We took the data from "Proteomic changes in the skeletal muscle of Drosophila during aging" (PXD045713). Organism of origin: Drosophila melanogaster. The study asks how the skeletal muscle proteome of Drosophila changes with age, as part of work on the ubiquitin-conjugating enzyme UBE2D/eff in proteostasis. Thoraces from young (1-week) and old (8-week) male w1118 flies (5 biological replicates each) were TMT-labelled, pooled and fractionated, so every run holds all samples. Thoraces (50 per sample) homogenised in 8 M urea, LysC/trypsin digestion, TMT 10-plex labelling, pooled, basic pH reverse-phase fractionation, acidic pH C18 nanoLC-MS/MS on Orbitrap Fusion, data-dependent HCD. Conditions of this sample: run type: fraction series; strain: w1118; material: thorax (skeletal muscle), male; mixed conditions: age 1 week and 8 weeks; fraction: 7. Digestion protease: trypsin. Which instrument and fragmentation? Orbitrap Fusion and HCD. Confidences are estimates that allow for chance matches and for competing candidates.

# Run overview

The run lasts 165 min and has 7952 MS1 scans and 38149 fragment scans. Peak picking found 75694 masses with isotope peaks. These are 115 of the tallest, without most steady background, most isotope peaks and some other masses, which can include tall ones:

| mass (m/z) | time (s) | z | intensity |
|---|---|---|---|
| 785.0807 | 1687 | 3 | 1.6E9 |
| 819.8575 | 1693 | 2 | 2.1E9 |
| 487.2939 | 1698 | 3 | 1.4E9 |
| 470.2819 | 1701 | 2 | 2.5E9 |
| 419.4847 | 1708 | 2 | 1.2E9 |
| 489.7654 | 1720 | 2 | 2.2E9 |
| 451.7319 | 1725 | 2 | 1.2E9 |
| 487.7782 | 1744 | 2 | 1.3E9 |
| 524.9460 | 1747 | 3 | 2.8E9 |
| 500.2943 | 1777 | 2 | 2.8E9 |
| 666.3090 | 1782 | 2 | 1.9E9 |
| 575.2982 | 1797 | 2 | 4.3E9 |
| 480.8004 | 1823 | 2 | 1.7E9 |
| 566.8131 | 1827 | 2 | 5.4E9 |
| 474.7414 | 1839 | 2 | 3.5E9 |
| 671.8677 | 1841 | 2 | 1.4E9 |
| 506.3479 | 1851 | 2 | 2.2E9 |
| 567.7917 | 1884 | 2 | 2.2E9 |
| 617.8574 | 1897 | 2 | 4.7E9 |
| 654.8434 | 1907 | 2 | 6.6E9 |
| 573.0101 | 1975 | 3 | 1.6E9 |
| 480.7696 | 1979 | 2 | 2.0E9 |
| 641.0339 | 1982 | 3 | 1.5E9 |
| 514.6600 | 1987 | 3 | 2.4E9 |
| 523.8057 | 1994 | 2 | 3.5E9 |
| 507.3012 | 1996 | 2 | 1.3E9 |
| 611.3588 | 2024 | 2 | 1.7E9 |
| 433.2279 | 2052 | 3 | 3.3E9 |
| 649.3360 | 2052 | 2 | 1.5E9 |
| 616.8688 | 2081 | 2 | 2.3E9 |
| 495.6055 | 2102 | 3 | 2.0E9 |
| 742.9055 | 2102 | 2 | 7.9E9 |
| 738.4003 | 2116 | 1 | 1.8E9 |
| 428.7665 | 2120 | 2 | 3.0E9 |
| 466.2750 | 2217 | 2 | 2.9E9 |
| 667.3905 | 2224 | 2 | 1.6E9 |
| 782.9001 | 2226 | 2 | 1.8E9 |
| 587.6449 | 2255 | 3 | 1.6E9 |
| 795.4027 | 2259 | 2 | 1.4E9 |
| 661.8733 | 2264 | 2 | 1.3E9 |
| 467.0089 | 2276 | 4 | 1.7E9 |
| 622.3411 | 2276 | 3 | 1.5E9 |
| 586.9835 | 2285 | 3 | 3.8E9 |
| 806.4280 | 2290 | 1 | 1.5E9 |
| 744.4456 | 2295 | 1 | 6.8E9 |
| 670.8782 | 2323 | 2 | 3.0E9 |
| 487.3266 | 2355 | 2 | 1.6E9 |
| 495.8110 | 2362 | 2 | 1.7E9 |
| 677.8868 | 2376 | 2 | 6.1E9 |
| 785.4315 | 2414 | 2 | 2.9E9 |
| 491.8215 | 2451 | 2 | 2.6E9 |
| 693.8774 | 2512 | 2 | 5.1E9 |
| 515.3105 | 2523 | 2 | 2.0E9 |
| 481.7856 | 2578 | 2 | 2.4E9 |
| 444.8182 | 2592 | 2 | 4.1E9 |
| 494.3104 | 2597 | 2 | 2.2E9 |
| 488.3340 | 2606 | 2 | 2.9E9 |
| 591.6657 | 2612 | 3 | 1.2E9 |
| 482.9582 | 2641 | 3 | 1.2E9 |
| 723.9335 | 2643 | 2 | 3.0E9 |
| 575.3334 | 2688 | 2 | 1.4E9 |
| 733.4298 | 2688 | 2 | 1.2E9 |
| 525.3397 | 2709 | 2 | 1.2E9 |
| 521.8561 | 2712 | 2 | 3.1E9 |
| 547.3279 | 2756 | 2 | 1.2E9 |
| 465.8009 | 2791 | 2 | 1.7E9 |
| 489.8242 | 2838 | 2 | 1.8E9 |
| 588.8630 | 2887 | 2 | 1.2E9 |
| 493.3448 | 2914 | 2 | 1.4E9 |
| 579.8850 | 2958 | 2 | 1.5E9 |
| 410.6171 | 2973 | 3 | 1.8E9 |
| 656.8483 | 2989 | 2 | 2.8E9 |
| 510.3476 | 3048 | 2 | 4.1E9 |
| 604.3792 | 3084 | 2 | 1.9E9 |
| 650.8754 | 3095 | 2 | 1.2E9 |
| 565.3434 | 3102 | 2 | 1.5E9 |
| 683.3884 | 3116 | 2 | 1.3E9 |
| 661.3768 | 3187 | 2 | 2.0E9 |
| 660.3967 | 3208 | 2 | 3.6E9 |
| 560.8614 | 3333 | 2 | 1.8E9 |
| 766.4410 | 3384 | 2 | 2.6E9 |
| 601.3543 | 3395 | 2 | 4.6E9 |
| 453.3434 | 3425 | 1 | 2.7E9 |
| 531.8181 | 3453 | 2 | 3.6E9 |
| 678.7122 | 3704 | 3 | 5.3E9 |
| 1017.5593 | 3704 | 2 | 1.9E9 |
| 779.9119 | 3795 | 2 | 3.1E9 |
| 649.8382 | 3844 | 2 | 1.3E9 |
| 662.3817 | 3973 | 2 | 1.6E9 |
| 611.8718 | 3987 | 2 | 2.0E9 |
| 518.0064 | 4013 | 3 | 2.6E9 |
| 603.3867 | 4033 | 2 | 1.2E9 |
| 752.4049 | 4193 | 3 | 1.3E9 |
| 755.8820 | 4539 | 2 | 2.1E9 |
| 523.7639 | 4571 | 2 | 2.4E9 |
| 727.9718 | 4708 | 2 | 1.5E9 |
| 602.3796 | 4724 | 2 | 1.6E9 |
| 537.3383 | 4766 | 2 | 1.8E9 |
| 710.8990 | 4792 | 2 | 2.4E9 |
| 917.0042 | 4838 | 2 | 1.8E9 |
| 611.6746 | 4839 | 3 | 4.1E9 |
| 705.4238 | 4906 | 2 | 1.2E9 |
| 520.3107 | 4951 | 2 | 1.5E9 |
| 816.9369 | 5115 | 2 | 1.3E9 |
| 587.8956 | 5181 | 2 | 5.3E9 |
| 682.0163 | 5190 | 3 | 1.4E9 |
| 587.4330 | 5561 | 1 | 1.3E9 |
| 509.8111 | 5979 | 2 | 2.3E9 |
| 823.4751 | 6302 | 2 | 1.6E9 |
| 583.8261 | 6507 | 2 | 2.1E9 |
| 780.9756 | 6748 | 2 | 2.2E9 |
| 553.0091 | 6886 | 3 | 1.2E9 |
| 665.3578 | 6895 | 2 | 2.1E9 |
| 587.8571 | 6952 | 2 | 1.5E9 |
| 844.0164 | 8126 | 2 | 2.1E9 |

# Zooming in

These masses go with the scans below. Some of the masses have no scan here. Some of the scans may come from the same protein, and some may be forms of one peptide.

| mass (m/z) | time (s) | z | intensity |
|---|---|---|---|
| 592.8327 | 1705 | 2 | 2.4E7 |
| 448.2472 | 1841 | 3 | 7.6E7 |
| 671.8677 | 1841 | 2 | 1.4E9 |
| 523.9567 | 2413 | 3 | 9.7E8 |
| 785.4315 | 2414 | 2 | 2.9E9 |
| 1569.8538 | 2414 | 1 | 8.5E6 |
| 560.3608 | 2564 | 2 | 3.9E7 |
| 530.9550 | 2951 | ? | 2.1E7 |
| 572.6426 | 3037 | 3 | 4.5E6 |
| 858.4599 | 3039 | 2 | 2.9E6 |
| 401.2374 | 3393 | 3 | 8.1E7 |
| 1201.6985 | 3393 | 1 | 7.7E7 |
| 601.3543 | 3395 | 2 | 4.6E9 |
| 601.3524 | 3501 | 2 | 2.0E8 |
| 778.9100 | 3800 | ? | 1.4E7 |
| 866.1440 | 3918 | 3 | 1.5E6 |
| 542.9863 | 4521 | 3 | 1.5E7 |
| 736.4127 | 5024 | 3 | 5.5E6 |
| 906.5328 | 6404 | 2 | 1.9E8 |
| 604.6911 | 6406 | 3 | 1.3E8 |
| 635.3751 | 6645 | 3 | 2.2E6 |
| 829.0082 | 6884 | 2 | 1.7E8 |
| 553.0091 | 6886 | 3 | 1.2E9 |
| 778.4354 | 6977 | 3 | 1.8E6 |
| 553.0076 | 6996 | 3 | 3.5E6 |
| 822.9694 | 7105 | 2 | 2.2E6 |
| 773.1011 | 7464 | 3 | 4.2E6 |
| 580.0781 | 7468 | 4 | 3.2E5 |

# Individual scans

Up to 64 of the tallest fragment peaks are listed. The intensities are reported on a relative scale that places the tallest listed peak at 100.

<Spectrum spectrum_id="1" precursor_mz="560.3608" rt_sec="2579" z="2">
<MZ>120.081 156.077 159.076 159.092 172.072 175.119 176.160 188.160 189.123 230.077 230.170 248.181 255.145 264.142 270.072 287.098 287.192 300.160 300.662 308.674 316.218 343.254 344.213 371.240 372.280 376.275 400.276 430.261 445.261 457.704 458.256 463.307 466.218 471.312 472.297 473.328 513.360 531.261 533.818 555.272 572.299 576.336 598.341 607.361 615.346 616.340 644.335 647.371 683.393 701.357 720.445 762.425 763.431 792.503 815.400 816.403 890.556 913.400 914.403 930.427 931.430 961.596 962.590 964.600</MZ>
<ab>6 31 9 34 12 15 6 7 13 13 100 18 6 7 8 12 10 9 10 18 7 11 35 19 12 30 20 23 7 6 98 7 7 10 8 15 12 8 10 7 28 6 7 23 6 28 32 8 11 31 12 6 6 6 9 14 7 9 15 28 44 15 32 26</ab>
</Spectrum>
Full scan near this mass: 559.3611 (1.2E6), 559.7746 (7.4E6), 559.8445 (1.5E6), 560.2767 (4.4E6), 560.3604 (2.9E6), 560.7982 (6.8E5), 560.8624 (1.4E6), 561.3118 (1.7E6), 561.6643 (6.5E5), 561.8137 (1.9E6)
Fragment matches:
230.170: whole tag
287.192: b1
372.280: a2
376.275: y1
400.276: b2
463.307: y2
513.360: b3
607.361: y4
720.445: y5
Suggested sequence: (+229.16)-GLIGSSK(+229.16) (weak, 50%)

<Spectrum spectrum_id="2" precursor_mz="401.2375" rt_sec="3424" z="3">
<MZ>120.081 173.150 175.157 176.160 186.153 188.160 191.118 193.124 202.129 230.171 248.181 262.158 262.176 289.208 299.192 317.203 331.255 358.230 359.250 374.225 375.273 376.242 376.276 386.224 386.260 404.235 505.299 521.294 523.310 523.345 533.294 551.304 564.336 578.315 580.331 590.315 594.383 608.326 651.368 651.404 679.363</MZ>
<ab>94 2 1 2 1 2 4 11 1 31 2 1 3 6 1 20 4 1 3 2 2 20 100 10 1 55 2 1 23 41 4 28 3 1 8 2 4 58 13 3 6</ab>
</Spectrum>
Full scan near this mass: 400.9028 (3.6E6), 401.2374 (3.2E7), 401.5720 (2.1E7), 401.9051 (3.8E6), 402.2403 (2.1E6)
Fragment matches:
120.081: immonium F
230.171: whole tag
262.176: y2^2+
289.208: a1
317.203: b1
359.250: y1-17
376.242: a2
376.276: y1
386.224: b2-18
404.235: b2
523.310: a3
523.345: y2
533.294: b3-18
551.304: b3
580.331: a4
590.315: b4-18
594.383: y3
608.326: b4
651.368: a5
651.404: y4
679.363: b5
Suggested sequence: (+229.16)-SSFGAFK(+229.16) (very strong, 99%)

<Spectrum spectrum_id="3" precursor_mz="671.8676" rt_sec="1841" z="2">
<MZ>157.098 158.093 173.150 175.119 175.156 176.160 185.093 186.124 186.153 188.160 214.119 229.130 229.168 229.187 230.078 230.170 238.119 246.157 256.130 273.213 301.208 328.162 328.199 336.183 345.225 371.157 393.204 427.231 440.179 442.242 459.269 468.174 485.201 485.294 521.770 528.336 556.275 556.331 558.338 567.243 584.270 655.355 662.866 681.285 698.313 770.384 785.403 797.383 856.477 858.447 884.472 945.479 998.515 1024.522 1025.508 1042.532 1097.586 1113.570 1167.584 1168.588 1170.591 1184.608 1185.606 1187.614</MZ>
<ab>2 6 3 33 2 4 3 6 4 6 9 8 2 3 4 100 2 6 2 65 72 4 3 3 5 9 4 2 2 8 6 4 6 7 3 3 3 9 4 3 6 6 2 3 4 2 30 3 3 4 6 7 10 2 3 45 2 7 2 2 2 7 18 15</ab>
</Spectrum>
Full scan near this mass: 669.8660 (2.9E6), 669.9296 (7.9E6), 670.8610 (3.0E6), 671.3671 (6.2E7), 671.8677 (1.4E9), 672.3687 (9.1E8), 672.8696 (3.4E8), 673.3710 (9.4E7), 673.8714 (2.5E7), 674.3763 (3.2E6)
Fragment matches:
157.098: PS-28 internal
158.093: y1-17
175.119: y1
185.093: PS internal
186.124: NV-28 internal
214.119: NV internal
229.130: y2-17
230.078: DN internal
230.170: whole tag
238.119: PSA-18 internal
246.157: y2
256.130: PSA internal
273.213: a1
301.208: b1
328.162: NVN internal
328.199: y3-17
345.225: y3
371.157: PSAD internal
427.231: NVNV internal
442.242: y4-17
459.269: y4
485.201: PSADN internal
485.294: b3
521.770: y10^2+
528.336: a4
556.331: b4
558.338: y5
584.270: PSADNV internal
655.355: y6-17
662.866: prec-18^2+
770.384: y7-17
785.403: b6
856.477: a7
858.447: y8
884.472: b7
945.479: y9
998.515: b8
1024.522: y10-18
1025.508: y10-17
1042.532: y10
1097.586: b9
Suggested sequence: (+229.16)-APSADNVNVAR (very strong, 99%)

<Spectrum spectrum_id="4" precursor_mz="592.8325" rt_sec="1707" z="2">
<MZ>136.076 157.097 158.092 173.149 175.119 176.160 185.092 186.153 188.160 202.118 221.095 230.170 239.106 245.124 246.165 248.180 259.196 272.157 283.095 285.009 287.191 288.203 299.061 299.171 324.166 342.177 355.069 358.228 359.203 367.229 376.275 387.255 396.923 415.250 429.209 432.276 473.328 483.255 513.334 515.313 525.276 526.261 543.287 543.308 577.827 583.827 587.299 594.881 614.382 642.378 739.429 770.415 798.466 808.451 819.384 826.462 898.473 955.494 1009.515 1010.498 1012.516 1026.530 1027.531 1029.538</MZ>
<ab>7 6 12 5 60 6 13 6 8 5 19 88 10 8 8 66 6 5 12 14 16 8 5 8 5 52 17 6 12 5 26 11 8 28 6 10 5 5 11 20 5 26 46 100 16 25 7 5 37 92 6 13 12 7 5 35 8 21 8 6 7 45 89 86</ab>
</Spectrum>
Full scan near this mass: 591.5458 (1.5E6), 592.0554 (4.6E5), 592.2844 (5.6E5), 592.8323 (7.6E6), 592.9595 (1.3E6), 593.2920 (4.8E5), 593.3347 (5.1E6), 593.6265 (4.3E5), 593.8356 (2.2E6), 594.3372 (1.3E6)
Fragment matches:
157.097: PS-28 internal
158.092: y1-17
175.119: y1
185.092: PS internal
230.170: whole tag
245.124: y2-17
259.196: a1
287.191: b1
342.177: y3-17
359.203: y3
387.255: a2
415.250: b2
429.209: y4-17
515.313: a3
525.276: y5-18
526.261: y5-17
543.287: y5
543.308: b3
583.827: prec-18^2+
614.382: a4
642.378: b4
739.429: b5
770.415: y7
798.466: a6
808.451: b6-18
826.462: b6
898.473: y8
Suggested sequence: (+229.16)-GQQVPSPSR (very strong, 99%)

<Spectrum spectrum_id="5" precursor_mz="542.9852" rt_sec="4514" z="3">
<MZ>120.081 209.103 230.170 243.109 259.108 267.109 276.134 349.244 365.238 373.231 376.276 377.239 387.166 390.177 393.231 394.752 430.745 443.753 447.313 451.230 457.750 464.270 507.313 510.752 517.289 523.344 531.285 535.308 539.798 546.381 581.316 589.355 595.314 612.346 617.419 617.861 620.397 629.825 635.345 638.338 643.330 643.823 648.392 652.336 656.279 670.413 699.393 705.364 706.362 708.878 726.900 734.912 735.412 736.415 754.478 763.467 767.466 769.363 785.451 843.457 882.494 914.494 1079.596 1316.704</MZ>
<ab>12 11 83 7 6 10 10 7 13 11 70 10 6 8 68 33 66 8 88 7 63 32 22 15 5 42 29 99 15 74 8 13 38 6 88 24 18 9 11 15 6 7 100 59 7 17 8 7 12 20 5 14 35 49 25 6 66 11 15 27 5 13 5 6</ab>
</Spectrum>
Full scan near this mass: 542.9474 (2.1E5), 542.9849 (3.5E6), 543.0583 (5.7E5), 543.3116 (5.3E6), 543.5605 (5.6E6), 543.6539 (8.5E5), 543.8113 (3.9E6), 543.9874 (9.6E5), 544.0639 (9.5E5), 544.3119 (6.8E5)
Fragment matches:
120.081: immonium F
230.170: whole tag
365.238: a1
373.231: b4^2+
376.276: y1
393.231: b1
430.745: b5^2+
523.344: y2
589.355: b3
617.861: y8^2+
670.413: y3
767.466: y4
843.457: b5-17
882.494: y5
Suggested sequence: (+229.16)-YPVRDPFFK(+229.16) (very strong, 99%)

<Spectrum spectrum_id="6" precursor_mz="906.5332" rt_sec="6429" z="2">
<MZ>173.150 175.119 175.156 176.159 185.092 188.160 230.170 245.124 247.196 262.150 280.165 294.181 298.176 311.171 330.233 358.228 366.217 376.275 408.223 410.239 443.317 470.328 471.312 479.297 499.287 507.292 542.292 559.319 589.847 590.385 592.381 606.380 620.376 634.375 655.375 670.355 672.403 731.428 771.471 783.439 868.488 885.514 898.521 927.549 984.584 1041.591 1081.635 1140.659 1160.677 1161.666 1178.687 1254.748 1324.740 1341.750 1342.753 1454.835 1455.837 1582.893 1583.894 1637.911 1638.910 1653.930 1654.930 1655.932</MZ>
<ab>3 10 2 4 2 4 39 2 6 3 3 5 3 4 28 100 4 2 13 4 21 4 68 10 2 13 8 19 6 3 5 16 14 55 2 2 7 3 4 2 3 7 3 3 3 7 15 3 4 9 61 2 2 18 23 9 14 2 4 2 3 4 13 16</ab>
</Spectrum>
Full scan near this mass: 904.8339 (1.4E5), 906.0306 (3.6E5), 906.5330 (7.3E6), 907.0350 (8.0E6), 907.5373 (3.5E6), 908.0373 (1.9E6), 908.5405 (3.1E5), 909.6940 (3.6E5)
Fragment matches:
175.119: y1
185.092: PS internal
230.170: whole tag
245.124: y2-17
262.150: y2
280.165: LPS-18 internal
294.181: PPV internal
298.176: LPS internal
311.171: PVN internal
330.233: a1
358.228: b1
408.223: PPVN internal
410.239: PVNV internal
443.317: a2
471.312: b2
507.292: PPVNV internal
542.292: y5-17
559.319: y5
589.847: y11^2+
606.380: a3
620.376: PPVNVL internal
634.375: b3
655.375: y6-17
672.403: y6
731.428: b4
771.471: y7
868.488: y8-17
885.514: y8
927.549: b6
984.584: y9
1041.591: b7
1081.635: y10
1140.659: b8
1160.677: y11-18
1161.666: y11-17
1178.687: y11
1341.750: y12
1342.753: y12 isotope
1454.835: y13
1455.837: y13 isotope
Suggested sequence: (+229.16)-QIYPPVNVLPSLSR (very strong, 99%)

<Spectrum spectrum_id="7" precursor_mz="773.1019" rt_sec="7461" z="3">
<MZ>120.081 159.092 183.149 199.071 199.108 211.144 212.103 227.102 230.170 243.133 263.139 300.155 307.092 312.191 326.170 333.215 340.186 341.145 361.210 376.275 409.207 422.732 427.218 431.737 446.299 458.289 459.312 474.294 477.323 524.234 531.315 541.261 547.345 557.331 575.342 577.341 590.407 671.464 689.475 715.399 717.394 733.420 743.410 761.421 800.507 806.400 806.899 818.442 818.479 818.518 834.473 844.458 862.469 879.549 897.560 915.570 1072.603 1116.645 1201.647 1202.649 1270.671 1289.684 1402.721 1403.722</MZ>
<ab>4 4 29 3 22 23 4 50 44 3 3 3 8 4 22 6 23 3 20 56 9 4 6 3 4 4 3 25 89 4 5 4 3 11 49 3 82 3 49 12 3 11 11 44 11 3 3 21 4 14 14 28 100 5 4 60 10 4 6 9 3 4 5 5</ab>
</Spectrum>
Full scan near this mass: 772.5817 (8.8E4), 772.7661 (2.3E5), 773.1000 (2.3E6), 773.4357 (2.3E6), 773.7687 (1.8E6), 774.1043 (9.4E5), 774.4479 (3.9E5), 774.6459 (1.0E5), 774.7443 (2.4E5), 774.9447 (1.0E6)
Fragment matches:
159.092: immonium W
183.149: PL-28 internal
199.108: TP internal
211.144: PL internal
212.103: NP internal
227.102: PE internal
230.170: whole tag
243.133: LE internal
312.191: TPL internal
326.170: PEV internal
333.215: a1
340.186: PLE internal
341.145: NPE internal
361.210: b1
376.275: y1
427.218: PLES internal
446.299: a2
458.289: y6^2+
459.312: y2-18
474.294: b2
477.323: y2
541.261: PLESN internal
547.345: a3
557.331: b3-18
575.342: b3
590.407: y3
671.464: y4-18
689.475: y4
743.410: b4-18
761.421: b4
800.507: y5-18
818.518: y5
834.473: a5
844.458: b5-18
862.469: b5
897.560: y6-18
915.570: y6
1072.603: b7
1116.645: y8
1201.647: b8
1202.649: b8 isotope
1270.671: b9-18
1402.721: b10
1403.722: b10 isotope
Suggested sequence: (+229.16)-MLTWTPLESNPEVLTK(+229.16) (very strong, 99%)

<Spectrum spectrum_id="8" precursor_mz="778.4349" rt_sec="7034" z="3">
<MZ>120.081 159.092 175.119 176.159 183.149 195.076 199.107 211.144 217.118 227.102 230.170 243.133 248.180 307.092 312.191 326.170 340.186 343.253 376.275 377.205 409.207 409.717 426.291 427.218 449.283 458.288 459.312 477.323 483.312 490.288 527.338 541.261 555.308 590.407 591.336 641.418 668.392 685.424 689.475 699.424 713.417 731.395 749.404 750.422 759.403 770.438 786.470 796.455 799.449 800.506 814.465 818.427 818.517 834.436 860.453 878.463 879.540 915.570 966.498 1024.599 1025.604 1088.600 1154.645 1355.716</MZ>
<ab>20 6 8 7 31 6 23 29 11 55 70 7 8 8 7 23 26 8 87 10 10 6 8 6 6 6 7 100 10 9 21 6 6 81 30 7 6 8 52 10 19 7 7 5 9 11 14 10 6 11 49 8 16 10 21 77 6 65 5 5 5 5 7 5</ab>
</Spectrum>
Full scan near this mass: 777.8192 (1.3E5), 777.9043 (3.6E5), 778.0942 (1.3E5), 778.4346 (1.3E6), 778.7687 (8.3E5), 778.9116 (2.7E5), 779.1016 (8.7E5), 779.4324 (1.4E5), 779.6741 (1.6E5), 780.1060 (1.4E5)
Compared with scan 7, this peptide measures about 16.00 Da heavier. Shared peaks include scan 7's y1, y2, y3, y4, y5, y6 and y6^2+. Shifted by that mass: scan 7's b1 to 377.205, b2 to 490.288, b3 to 591.336, b5 to 878.463, b7 to 1088.600.
Fragment matches:
159.092: immonium W
183.149: PL-28 internal
199.107: TP internal
211.144: PL internal
227.102: PE internal
230.170: whole tag
243.133: LE internal
312.191: TPL internal
326.170: PEV internal
340.186: PLE internal
376.275: y1
377.205: b1
426.291: b2-64
427.218: PLES internal
449.283: y6-18^2+
458.288: y6^2+
459.312: y2-18
477.323: y2
490.288: b2
527.338: b3-64
541.261: PLESN internal
590.407: y3
591.336: b3
689.475: y4
713.417: b4-64
759.403: b4-18
800.506: y5-18
814.465: b5-64
818.517: y5
860.453: b5-18
878.463: b5
915.570: y6
1024.599: b7-64
1025.604: b7-64 isotope
1088.600: b7
Suggested sequence: (+229.16)-M(+15.99)LTWTPLESNPEVLTK(+229.16) (very strong, 99%)

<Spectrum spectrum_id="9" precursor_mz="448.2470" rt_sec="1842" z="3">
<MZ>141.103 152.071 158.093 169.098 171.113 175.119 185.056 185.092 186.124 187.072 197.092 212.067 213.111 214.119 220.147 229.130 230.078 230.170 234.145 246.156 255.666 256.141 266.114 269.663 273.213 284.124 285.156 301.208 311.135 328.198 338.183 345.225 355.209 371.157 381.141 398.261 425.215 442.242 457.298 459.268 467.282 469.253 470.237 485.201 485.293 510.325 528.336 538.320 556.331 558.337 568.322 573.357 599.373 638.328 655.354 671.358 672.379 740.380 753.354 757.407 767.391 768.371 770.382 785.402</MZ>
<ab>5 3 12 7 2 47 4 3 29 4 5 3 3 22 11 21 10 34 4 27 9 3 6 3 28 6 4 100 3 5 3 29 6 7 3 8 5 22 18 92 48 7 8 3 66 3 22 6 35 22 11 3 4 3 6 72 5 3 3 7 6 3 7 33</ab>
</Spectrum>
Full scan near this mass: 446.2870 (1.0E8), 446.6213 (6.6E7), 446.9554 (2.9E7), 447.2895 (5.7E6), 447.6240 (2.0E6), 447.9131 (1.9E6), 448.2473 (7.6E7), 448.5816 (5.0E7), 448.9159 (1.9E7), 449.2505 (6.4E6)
The same neutral mass as scan 3, in a different charge state and at about the same time. The peaks in common include scan 3's b3, b4, b6, y1, y2, y3, y4 and y5.
Fragment matches:
158.093: y1-17
171.113: VA internal
175.119: y1
185.092: PS internal
186.124: NV-28 internal
187.072: AD internal
214.119: NV internal
229.130: y2-17
230.078: DN internal
230.170: whole tag
246.156: y2
273.213: a1
285.156: NVA internal
301.208: b1
328.198: y3-17
345.225: y3
371.157: PSAD internal
398.261: b2
442.242: prec-18^3+
457.298: a3
459.268: y4
467.282: b3-18
485.201: PSADN internal
485.293: b3
528.336: a4
538.320: b4-18
556.331: b4
558.337: y5
655.354: y6-17
671.358: b5
672.379: y6
757.407: a6
767.391: b6-18
768.371: b6-17
770.382: y7-17
785.402: b6
Suggested sequence: (+229.16)-APSADNVNVAR (very strong, 99%)

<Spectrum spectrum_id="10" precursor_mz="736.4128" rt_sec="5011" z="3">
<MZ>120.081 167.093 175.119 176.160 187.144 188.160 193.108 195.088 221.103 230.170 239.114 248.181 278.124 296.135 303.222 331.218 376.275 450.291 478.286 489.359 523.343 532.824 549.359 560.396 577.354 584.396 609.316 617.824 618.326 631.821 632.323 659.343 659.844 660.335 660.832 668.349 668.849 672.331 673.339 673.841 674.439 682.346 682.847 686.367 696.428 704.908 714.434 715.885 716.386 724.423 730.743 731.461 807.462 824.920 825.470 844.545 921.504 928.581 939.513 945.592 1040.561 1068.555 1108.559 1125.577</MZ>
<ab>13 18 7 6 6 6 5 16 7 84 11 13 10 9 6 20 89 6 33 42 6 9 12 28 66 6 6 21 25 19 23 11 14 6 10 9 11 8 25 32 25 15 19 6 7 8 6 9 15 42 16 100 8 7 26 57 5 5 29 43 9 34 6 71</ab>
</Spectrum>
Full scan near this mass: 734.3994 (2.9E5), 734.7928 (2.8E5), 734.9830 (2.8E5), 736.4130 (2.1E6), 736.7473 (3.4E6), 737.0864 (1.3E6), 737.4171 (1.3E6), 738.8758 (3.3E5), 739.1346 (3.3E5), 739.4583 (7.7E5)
Fragment matches:
120.081: immonium F
167.093: GH-28 internal
195.088: GH internal
221.103: HT-18 internal
230.170: whole tag
239.114: HT internal
278.124: GHT-18 internal
296.135: GHT internal
303.222: a1
331.218: b1
376.275: y1
450.291: a2
478.286: b2
489.359: y2
532.824: y8-18^2+
549.359: a3
560.396: y3
577.354: b3
631.821: b9^2+
632.323: b9^2+ isotope
673.339: b10-18^2+
673.841: b10-18^2+ isotope
674.439: y4
682.346: b10^2+
682.847: b10^2+ isotope
696.428: a4
714.434: y5-17
724.423: b4
730.743: prec-17^3+
731.461: y5
807.462: b5-18
825.470: b5
844.545: y6
921.504: b6-18
939.513: b6
945.592: y7
1040.561: a7
1068.555: b7
1108.559: b8-17
1125.577: b8
Suggested sequence: (+229.16)-TFVFTNEGHTLGNALK(+229.16) (very strong, 99%)

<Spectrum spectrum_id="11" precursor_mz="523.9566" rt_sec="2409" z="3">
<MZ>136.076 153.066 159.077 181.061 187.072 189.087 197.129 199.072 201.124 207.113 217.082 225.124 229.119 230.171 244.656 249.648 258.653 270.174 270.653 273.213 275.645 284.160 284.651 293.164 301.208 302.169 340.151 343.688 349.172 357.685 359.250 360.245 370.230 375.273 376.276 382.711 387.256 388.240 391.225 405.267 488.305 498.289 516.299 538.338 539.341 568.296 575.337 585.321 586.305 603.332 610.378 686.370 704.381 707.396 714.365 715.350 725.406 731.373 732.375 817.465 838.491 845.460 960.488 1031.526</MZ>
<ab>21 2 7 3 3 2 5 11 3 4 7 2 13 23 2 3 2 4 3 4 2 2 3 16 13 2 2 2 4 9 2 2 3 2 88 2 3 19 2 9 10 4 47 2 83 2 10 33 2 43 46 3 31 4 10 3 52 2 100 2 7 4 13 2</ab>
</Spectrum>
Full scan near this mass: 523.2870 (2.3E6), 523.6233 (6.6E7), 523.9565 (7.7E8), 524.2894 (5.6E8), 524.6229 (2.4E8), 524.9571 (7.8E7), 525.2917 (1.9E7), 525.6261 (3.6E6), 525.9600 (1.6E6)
Fragment matches:
136.076: immonium Y
159.077: DA-28 internal
187.072: DA internal
189.087: SE-28 internal
199.072: SE-18 internal
201.124: ID-28 internal
217.082: SE internal
229.119: ID internal
230.171: whole tag
270.174: y2^2+
273.213: a1
301.208: b1
359.250: y1-17
360.245: a2
370.230: b2-18
376.276: y1
388.240: b2
488.305: a3
498.289: b3-18
516.299: b3
539.341: y2
575.337: a4
585.321: b4-18
586.305: b4-17
603.332: b4
610.378: y3
704.381: a5
707.396: y4-18
714.365: b5-18
715.350: b5-17
725.406: y4
732.375: b5
817.465: a6
838.491: y5
845.460: b6
960.488: b7
1031.526: b8
Suggested sequence: (+229.16)-ASQSEIDAYK(+229.16) (very strong, 99%)

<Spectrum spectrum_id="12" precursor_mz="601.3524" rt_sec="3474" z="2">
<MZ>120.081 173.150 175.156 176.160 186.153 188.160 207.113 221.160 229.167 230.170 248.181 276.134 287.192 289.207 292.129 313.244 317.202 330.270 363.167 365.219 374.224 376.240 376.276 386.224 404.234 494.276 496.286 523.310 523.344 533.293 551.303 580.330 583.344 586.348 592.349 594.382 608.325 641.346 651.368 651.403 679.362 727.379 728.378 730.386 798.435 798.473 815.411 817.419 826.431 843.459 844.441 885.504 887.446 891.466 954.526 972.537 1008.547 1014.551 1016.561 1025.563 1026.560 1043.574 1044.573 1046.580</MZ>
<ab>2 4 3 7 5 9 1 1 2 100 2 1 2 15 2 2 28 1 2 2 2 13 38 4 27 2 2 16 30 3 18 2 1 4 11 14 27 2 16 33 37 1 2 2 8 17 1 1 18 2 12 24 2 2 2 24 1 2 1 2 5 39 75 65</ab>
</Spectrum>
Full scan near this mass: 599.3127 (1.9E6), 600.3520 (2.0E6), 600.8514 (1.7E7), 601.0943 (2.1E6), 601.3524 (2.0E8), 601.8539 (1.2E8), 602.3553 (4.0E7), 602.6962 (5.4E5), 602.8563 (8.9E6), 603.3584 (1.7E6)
Same neutral mass as scan 2, at another charge. The peaks in common include that scan's b2, b3, b4, b5, y1, y2, y3 and y4.
Fragment matches:
120.081: immonium F
230.170: whole tag
276.134: FGA internal
289.207: a1
292.129: SFG internal
317.202: b1
363.167: SFGA internal
376.240: a2
376.276: y1
386.224: b2-18
404.234: b2
523.310: a3
523.344: y2
533.293: b3-18
551.303: b3
580.330: a4
592.349: prec-18^2+
594.382: y3
608.325: b4
651.368: a5
651.403: y4
679.362: b5
798.435: a6
798.473: y5
826.431: b6
885.504: y6
Suggested sequence: (+229.16)-SSFGAFK(+229.16) (very strong, 99%)

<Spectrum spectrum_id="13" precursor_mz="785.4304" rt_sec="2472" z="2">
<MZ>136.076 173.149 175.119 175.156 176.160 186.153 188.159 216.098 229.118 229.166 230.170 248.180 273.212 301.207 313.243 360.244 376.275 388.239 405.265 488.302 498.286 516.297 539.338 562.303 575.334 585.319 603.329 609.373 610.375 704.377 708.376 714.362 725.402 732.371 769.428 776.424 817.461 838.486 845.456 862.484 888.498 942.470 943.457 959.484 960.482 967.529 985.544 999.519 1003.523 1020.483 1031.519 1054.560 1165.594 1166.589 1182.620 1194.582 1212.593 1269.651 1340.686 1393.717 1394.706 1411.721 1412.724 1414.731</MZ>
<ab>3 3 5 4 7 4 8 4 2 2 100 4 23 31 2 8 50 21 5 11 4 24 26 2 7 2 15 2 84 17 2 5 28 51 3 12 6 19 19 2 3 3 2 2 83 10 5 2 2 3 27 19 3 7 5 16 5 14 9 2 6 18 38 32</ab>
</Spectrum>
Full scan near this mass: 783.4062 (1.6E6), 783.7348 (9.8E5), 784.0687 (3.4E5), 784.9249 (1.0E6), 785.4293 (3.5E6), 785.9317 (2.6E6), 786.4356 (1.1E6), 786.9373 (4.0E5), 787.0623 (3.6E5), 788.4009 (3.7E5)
The same neutral mass as scan 11, at another charge. Shared peaks include that scan's b6, b7, b8, y1, y2, y3, y4 and y5.
Fragment matches:
136.076: immonium Y
216.098: SQ internal
229.118: ID internal
230.170: whole tag
273.212: a1
301.207: b1
360.244: a2
376.275: y1
388.239: b2
488.302: a3
498.286: b3-18
516.297: b3
539.338: y2
575.334: a4
585.319: b4-18
603.329: b4
610.375: y3
704.377: a5
708.376: y4-17
714.362: b5-18
725.402: y4
732.371: b5
776.424: prec-18^2+
817.461: a6
838.486: y5
845.456: b6
942.470: b7-18
943.457: b7-17
960.482: b7
967.529: y6
1003.523: a8
1031.519: b8
1054.560: y7
1165.594: y8-17
1166.589: a9
1182.620: y8
1194.582: b9
1269.651: y9
Suggested sequence: (+229.16)-ASQSEIDAYK(+229.16) (very strong, 99%)

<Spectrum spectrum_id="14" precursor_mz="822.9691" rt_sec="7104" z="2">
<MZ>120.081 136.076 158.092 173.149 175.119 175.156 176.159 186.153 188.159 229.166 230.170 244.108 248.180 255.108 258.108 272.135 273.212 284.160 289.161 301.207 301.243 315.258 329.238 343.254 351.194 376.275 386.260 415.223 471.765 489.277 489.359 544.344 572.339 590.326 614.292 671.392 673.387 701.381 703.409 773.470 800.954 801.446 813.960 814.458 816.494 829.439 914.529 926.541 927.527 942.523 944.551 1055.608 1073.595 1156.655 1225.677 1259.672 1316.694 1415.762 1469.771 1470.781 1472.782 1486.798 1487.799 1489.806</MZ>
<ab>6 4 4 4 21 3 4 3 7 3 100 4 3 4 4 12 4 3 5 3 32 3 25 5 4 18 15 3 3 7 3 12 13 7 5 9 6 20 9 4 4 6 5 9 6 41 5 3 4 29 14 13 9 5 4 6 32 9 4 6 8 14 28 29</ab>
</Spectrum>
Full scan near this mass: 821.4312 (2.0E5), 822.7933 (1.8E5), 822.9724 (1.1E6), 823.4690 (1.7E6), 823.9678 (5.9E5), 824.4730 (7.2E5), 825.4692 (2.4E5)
Fragment matches:
158.092: y1-17
175.119: y1
230.170: whole tag
244.108: GW internal
258.108: EQ internal
272.135: y2-17
289.161: y2
301.243: a1
329.238: b1
386.260: b2
489.277: y4
544.344: a3
572.339: b3
590.326: y5
673.387: a4
701.381: b4
703.409: y6
801.446: a5
813.960: prec-18^2+
814.458: prec-17^2+
816.494: y7
829.439: b5
914.529: a6
926.541: y8-18
927.527: y8-17
942.523: b6
944.551: y8
1055.608: b7
1073.595: y9
1156.655: b8
1225.677: b9-18
1259.672: y10
1316.694: y11
Suggested sequence: (+229.16)-VGWEQLLTSINR (very strong, 99%)

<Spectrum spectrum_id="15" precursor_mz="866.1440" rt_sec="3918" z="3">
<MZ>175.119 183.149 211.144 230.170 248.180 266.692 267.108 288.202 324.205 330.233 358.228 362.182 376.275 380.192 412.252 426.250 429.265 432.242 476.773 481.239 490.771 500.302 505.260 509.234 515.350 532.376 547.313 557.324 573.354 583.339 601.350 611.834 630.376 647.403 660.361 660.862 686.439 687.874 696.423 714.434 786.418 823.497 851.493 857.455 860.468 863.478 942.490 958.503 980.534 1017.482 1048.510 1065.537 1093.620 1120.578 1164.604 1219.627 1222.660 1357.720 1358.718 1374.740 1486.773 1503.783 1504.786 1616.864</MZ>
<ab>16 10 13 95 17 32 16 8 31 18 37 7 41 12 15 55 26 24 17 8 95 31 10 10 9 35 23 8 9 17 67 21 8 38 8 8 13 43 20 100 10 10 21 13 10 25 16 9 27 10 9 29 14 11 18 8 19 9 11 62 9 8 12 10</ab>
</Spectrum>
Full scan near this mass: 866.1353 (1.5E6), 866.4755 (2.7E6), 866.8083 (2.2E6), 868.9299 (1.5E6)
Fragment matches:
183.149: PL-28 internal
211.144: PL internal
230.170: whole tag
266.692: y2^2+
267.108: HE internal
324.205: y3^2+
330.233: a1
358.228: b1
362.182: LHE-18 internal
376.275: y1
380.192: LHE internal
426.250: b6^2+
429.265: b2
432.242: y5^2+
481.239: y6-17^2+
490.771: b7^2+
500.302: b3
509.234: HELE internal
515.350: y2-17
532.376: y2
547.313: b8^2+
573.354: a4
583.339: b4-18
601.350: b4
611.834: b9^2+
630.376: y3-17
647.403: y3
660.361: b10^2+
660.862: b10^2+ isotope
686.439: a5
687.874: y10^2+
696.423: b5-18
714.434: b5
823.497: a6
851.493: b6
860.468: prec-17^3+
863.478: y5
980.534: b7
1048.510: y7-17
1065.537: y7
1093.620: b8
1164.604: y8
1222.660: b9
1357.720: y10-17
1358.718: y10-17 isotope
1374.740: y10
1503.783: y11
1504.786: y11 isotope
1616.864: y12
Suggested sequence: (+229.16)-QAATLHELEPLVSDTDDRK(+229.16) (strong, 90%)

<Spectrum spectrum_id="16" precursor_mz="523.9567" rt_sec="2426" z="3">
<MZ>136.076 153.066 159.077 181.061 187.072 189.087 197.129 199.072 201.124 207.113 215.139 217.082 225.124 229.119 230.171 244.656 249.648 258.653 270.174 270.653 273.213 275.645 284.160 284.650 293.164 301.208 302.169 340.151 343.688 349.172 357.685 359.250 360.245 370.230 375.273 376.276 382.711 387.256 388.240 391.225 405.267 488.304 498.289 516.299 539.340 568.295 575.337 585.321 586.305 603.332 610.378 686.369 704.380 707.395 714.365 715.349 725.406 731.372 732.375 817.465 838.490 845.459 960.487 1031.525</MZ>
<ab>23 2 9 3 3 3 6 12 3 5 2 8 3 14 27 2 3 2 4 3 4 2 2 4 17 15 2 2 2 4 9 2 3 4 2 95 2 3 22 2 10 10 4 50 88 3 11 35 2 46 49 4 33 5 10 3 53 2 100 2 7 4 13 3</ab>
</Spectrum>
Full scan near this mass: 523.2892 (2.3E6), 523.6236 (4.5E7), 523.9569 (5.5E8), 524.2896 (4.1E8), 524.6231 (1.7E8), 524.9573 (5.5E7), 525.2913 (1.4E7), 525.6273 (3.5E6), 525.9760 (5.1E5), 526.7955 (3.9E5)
The same precursor as scan 11 and at about the same time. Recurring here: that scan's b7, b8, y1, y2, y2^2+, y3, y4 and y5.
Fragment matches:
136.076: immonium Y
159.077: DA-28 internal
187.072: DA internal
189.087: SE-28 internal
199.072: SE-18 internal
201.124: ID-28 internal
217.082: SE internal
229.119: ID internal
230.171: whole tag
270.174: y2^2+
273.213: a1
301.208: b1
359.250: y1-17
360.245: a2
370.230: b2-18
376.276: y1
388.240: b2
488.304: a3
498.289: b3-18
516.299: b3
539.340: y2
575.337: a4
585.321: b4-18
586.305: b4-17
603.332: b4
610.378: y3
704.380: a5
707.395: y4-18
714.365: b5-18
715.349: b5-17
725.406: y4
732.375: b5
817.465: a6
838.490: y5
845.459: b6
960.487: b7
1031.525: b8
Suggested sequence: (+229.16)-ASQSEIDAYK(+229.16) (very strong, 99%)

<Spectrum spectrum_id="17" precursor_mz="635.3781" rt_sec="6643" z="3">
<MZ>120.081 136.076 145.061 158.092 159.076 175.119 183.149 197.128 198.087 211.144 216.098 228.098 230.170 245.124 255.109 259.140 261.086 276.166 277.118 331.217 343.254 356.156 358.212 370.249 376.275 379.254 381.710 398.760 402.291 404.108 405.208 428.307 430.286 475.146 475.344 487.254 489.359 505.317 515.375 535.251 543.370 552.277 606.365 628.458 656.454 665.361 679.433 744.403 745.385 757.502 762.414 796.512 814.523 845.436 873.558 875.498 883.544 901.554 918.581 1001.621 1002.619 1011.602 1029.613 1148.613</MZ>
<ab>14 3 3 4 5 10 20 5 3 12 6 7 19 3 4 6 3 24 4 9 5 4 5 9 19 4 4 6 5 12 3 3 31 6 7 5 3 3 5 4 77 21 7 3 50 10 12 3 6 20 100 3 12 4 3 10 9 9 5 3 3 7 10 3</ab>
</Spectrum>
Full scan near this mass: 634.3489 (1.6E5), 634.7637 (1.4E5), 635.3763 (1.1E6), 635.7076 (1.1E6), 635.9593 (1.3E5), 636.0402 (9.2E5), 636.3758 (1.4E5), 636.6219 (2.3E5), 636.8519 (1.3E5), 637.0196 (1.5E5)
Fragment matches:
120.081: immonium F
145.061: GS internal
158.092: y1-17
159.076: TG internal
175.119: y1
183.149: IP-28 internal
198.087: SQ-18 internal
211.144: IP internal
216.098: SQ internal
230.170: whole tag
259.140: y2-17
276.166: y2
277.118: FE internal
331.217: b1
358.212: PIF internal
381.710: y6^2+
402.291: a2
405.208: y3
430.286: b2
487.254: PIFE internal
515.375: a3
535.251: y4-17
543.370: b3
552.277: y4
628.458: a4
656.454: b4
665.361: y5
744.403: y6-18
745.385: y6-17
757.502: b5
762.414: y6
796.512: b6-18
814.523: b6
873.558: a7
875.498: y7
883.544: b7-18
901.554: b7
1001.621: a8
1002.619: a8 isotope
1011.602: b8-18
1029.613: b8
Suggested sequence: (+229.16)-TVIITGSQIPIFETR (strong, 90%)

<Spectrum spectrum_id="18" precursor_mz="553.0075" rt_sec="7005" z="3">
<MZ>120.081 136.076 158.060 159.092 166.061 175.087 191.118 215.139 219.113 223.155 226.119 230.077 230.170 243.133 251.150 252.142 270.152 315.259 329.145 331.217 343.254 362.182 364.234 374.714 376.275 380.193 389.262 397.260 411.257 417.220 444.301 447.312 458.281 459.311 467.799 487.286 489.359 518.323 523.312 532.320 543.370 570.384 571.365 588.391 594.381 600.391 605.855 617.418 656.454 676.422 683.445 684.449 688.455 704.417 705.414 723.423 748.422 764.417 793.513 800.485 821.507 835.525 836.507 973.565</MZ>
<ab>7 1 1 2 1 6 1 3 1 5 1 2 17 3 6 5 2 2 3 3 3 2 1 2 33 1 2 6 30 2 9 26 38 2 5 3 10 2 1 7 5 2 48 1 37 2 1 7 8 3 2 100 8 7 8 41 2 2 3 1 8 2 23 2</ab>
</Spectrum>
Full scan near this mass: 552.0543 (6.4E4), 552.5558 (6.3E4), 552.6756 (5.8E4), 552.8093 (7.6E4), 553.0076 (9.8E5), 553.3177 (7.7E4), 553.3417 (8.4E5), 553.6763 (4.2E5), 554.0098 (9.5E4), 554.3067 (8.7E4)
Fragment matches:
120.081: immonium F
191.118: FA-28 internal
215.139: LE-28 internal
219.113: FA internal
223.155: LH-28 internal
230.170: whole tag
243.133: LE internal
251.150: LH internal
315.259: a1
343.254: b1
362.182: HLE-18 internal
364.234: ILH internal
376.275: y1
380.193: HLE internal
411.257: b5^2+
447.312: y2
458.281: b2
467.799: b6^2+
487.286: y6^2+
523.312: b7-18^2+
532.320: b7^2+
543.370: a3
571.365: b3
594.381: y3
605.855: b8^2+
656.454: a4
684.449: b4
705.414: y4-18
723.423: y4
793.513: a5
821.507: b5
836.507: y5
973.565: y6
Suggested sequence: (+229.16)-IDILHLEFAK(+229.16) (very strong, 99%)

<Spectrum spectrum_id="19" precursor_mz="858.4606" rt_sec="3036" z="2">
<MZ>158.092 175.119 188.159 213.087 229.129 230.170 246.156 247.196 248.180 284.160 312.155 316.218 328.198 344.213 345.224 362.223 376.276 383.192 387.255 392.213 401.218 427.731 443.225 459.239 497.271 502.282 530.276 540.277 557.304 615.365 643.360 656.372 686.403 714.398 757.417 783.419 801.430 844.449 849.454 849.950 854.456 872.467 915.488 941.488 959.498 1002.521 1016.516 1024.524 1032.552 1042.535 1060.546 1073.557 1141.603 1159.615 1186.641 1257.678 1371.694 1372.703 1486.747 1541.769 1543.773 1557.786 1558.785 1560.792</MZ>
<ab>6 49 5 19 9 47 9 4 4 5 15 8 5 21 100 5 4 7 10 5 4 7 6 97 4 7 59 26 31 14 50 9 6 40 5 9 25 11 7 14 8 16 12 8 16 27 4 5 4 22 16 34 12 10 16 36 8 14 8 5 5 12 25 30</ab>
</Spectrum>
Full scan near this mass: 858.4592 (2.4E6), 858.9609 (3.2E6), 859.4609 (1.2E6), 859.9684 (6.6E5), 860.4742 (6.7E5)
Fragment matches:
158.092: y1-17
175.119: y1
213.087: PD internal
229.129: y2-17
230.170: whole tag
246.156: y2
312.155: VPD internal
316.218: a1
328.198: y3-17
344.213: b1
345.224: y3
383.192: PDVA internal
443.225: y4-17
459.239: b2
502.282: a3
530.276: b3
540.277: y5-17
557.304: y5
615.365: a4
643.360: b4
656.372: y6
686.403: a5
714.398: b5
757.417: y7
783.419: b6-18
801.430: b6
844.449: y8
849.454: prec-18^2+
849.950: prec-17^2+
854.456: b7-18
872.467: b7
915.488: y9
941.488: b8-18
959.498: b8
1002.521: y10
1032.552: a9
1042.535: b9-18
1060.546: b9
1073.557: y11
1141.603: b10-18
1159.615: b10
1186.641: y12
1257.678: y13
1371.694: b12
1372.703: y14
Suggested sequence: (+229.16)-NDALASASTVPDVAR (very strong, 99%)

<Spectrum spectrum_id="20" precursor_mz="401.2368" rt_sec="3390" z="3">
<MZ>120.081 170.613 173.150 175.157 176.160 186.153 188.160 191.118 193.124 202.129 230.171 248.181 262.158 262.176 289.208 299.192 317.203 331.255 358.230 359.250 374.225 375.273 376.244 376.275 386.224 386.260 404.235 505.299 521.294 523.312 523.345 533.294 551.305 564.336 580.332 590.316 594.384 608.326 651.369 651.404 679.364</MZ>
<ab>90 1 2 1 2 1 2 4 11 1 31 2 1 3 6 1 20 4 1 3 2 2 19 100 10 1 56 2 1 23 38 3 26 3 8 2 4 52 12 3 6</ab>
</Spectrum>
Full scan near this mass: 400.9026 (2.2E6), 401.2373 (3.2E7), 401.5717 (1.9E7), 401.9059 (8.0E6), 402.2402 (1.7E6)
Same neutral mass as scan 12, at another charge. Recurring here: scan 12's b2, b3, b4, b5, y1, y2, y3 and y4.
Fragment matches:
120.081: immonium F
230.171: whole tag
262.176: y2^2+
289.208: a1
317.203: b1
359.250: y1-17
376.244: a2
376.275: y1
386.224: b2-18
404.235: b2
523.312: a3
523.345: y2
533.294: b3-18
551.305: b3
580.332: a4
590.316: b4-18
594.384: y3
608.326: b4
651.369: a5
651.404: y4
679.364: b5
Suggested sequence: (+229.16)-SSFGAFK(+229.16) (very strong, 99%)

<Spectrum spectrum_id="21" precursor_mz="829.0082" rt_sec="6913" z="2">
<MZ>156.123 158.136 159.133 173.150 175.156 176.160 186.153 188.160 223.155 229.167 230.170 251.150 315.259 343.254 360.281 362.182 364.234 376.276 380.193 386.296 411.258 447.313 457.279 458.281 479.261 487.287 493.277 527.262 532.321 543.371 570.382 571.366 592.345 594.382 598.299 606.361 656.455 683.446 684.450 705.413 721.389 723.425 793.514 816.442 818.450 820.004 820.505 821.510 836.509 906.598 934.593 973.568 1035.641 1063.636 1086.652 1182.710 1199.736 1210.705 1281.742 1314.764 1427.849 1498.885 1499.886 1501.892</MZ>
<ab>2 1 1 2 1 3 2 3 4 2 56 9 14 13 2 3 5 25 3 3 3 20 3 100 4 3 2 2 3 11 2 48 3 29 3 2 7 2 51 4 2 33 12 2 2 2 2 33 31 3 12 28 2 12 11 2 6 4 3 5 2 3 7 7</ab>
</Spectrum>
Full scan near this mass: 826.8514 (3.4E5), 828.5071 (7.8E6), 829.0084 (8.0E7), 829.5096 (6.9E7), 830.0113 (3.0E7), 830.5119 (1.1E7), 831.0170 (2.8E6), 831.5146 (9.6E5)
The same neutral mass as scan 18, in a different charge state, but 2 min earlier. Recurring here: scan 18's b7^2+, y1, y2, y3, y4, y5, y6 and y6^2+.
Fragment matches:
223.155: LH-28 internal
230.170: whole tag
251.150: LH internal
315.259: a1
343.254: b1
362.182: HLE-18 internal
364.234: ILH internal
376.276: y1
380.193: HLE internal
411.258: b5^2+
447.313: y2
458.281: b2
479.261: DILH internal
487.287: y6^2+
493.277: LHLE internal
527.262: HLEF internal
532.321: b7^2+
543.371: a3
571.366: b3
594.382: y3
656.455: a4
684.450: b4
705.413: y4-18
723.425: y4
793.514: a5
820.004: prec-18^2+
820.505: prec-18^2+ isotope
821.510: b5
836.509: y5
906.598: a6
934.593: b6
973.568: y6
1035.641: a7
1063.636: b7
1086.652: y7
1182.710: y8-17
1199.736: y8
1210.705: b8
1281.742: b9
1314.764: y9
Suggested sequence: (+229.16)-IDILHLEFAK(+229.16) (very strong, 99%)

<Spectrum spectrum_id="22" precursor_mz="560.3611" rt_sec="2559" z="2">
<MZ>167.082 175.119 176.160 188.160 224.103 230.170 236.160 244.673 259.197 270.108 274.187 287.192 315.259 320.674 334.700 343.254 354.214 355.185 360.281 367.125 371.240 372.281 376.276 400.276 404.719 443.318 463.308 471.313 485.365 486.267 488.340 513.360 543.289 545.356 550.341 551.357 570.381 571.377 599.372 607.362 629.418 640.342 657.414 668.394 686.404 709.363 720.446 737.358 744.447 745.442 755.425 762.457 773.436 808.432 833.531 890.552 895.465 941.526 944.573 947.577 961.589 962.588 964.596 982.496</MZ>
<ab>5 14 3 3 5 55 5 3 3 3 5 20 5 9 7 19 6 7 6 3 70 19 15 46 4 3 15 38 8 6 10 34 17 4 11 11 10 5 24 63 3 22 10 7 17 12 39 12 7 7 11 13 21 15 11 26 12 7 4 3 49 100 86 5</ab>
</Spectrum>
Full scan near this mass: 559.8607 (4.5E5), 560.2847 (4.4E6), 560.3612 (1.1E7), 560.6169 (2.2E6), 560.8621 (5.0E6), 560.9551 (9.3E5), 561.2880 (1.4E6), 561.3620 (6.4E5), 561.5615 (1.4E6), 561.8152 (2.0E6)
Fragment matches:
230.170: whole tag
259.197: a1
287.192: b1
372.281: a2
376.276: y1
400.276: b2
463.308: y2
485.365: a3
513.360: b3
550.341: y3
551.357: prec-18^2+
570.381: b4
607.362: y4
629.418: a5
657.414: b5
720.446: y5
744.447: b6
833.531: y6
Suggested sequence: (+229.16)-GLIGSSK(+229.16) (strong, 90%)

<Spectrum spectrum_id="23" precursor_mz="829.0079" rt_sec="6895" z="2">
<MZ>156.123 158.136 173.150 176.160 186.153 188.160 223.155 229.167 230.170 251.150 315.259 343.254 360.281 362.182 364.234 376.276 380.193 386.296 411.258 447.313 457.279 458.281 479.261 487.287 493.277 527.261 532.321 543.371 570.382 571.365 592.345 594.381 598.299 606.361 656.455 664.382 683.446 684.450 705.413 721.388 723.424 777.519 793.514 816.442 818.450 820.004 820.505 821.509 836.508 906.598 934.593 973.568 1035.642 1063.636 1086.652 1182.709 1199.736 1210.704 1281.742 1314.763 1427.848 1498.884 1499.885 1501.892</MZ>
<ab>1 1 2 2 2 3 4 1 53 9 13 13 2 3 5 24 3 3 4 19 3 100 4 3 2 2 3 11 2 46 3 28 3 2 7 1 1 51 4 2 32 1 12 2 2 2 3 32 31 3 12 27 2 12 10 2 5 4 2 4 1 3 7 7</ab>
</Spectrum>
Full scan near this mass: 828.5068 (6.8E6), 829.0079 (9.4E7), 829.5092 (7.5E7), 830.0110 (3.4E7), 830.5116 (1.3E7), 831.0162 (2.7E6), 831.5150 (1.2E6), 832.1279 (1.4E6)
Same neutral mass as scan 18, in a different charge state, but 2 min earlier. Recurring here: that scan's b7^2+, y1, y2, y3, y4, y5, y6 and y6^2+.
Fragment matches:
223.155: LH-28 internal
230.170: whole tag
251.150: LH internal
315.259: a1
343.254: b1
362.182: HLE-18 internal
364.234: ILH internal
376.276: y1
380.193: HLE internal
411.258: b5^2+
447.313: y2
458.281: b2
479.261: DILH internal
487.287: y6^2+
493.277: LHLE internal
527.261: HLEF internal
532.321: b7^2+
543.371: a3
571.365: b3
594.381: y3
656.455: a4
684.450: b4
705.413: y4-18
723.424: y4
793.514: a5
820.004: prec-18^2+
820.505: prec-18^2+ isotope
821.509: b5
836.508: y5
906.598: a6
934.593: b6
973.568: y6
1035.642: a7
1063.636: b7
1086.652: y7
1182.709: y8-17
1199.736: y8
1210.704: b8
1281.742: b9
1314.763: y9
Suggested sequence: (+229.16)-IDILHLEFAK(+229.16) (very strong, 99%)

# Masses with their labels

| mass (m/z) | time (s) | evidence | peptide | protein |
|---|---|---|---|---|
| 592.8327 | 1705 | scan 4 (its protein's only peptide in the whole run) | (+229.16)-GQQVPSPSR | mgl (rests on one peptide) |
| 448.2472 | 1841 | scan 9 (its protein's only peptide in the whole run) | (+229.16)-APSADNVNVAR | eEF1beta (rests on one peptide) |
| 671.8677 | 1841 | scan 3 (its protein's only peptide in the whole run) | (+229.16)-APSADNVNVAR | eEF1beta (rests on one peptide) |
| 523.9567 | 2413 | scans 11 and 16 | (+229.16)-ASQSEIDAYK(+229.16) | ATPsynD |
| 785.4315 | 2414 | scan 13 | (+229.16)-ASQSEIDAYK(+229.16) | ATPsynD |
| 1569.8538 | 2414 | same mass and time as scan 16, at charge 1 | (+229.16)-ASQSEIDAYK(+229.16) | ATPsynD |
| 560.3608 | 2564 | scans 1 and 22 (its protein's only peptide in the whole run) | (+229.16)-GLIGSSK(+229.16) | Ude (rests on one peptide) |
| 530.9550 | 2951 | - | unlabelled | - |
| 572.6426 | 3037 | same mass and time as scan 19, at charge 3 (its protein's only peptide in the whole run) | (+229.16)-NDALASASTVPDVAR | nito (rests on one peptide) |
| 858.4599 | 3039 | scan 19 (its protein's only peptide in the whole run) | (+229.16)-NDALASASTVPDVAR | nito (rests on one peptide) |
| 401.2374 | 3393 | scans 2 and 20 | (+229.16)-SSFGAFK(+229.16) | ATPsynD |
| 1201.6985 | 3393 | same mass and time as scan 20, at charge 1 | (+229.16)-SSFGAFK(+229.16) | ATPsynD |
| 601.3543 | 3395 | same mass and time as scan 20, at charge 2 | (+229.16)-SSFGAFK(+229.16) | ATPsynD |
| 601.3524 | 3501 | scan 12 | (+229.16)-SSFGAFK(+229.16) | ATPsynD |
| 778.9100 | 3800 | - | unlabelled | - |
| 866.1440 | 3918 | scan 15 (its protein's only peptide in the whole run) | (+229.16)-QAATLHELEPLVSDTDDRK(+229.16) | Nuclear protein MDM1 (A8JQV2) (rests on one peptide) |
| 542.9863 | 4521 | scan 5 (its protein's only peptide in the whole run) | (+229.16)-YPVRDPFFK(+229.16) | CG3107 (rests on one peptide) |
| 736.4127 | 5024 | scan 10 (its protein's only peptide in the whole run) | (+229.16)-TFVFTNEGHTLGNALK(+229.16) | Polr1D (rests on one peptide) |
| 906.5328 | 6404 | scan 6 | (+229.16)-QIYPPVNVLPSLSR | Vha55 |
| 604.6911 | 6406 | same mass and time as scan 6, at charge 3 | (+229.16)-QIYPPVNVLPSLSR | Vha55 |
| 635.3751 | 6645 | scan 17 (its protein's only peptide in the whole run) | (+229.16)-TVIITGSQIPIFETR | asparaginase (Q9W4N6) (rests on one peptide) |
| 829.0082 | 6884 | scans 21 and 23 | (+229.16)-IDILHLEFAK(+229.16) | Actn |
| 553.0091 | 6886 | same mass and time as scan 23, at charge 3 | (+229.16)-IDILHLEFAK(+229.16) | Actn |
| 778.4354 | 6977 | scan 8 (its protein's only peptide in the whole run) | (+229.16)-M(+15.99)LTWTPLESNPEVLTK(+229.16) | Uch (rests on one peptide) |
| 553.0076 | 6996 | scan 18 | (+229.16)-IDILHLEFAK(+229.16) | Actn |
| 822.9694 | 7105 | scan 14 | (+229.16)-VGWEQLLTSINR | Actn |
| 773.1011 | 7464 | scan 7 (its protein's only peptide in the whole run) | (+229.16)-MLTWTPLESNPEVLTK(+229.16) | Uch (rests on one peptide) |
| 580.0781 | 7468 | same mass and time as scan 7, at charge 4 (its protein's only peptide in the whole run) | (+229.16)-MLTWTPLESNPEVLTK(+229.16) | Uch (rests on one peptide) |

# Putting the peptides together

- Scans 2, 11, 12, 13, 16 and 20: 2 peptides of ATP synthase subunit d, mitochondrial (ATPsynD, Q24251). These scans cover residues 26-32 and 96-105 of its 178 residues.
- Scans 14, 18, 21 and 23: 2 peptides of Alpha-actinin, sarcomeric (Actn, P18091). These scans cover residues 539-548 and 747-758 of its 924 residues.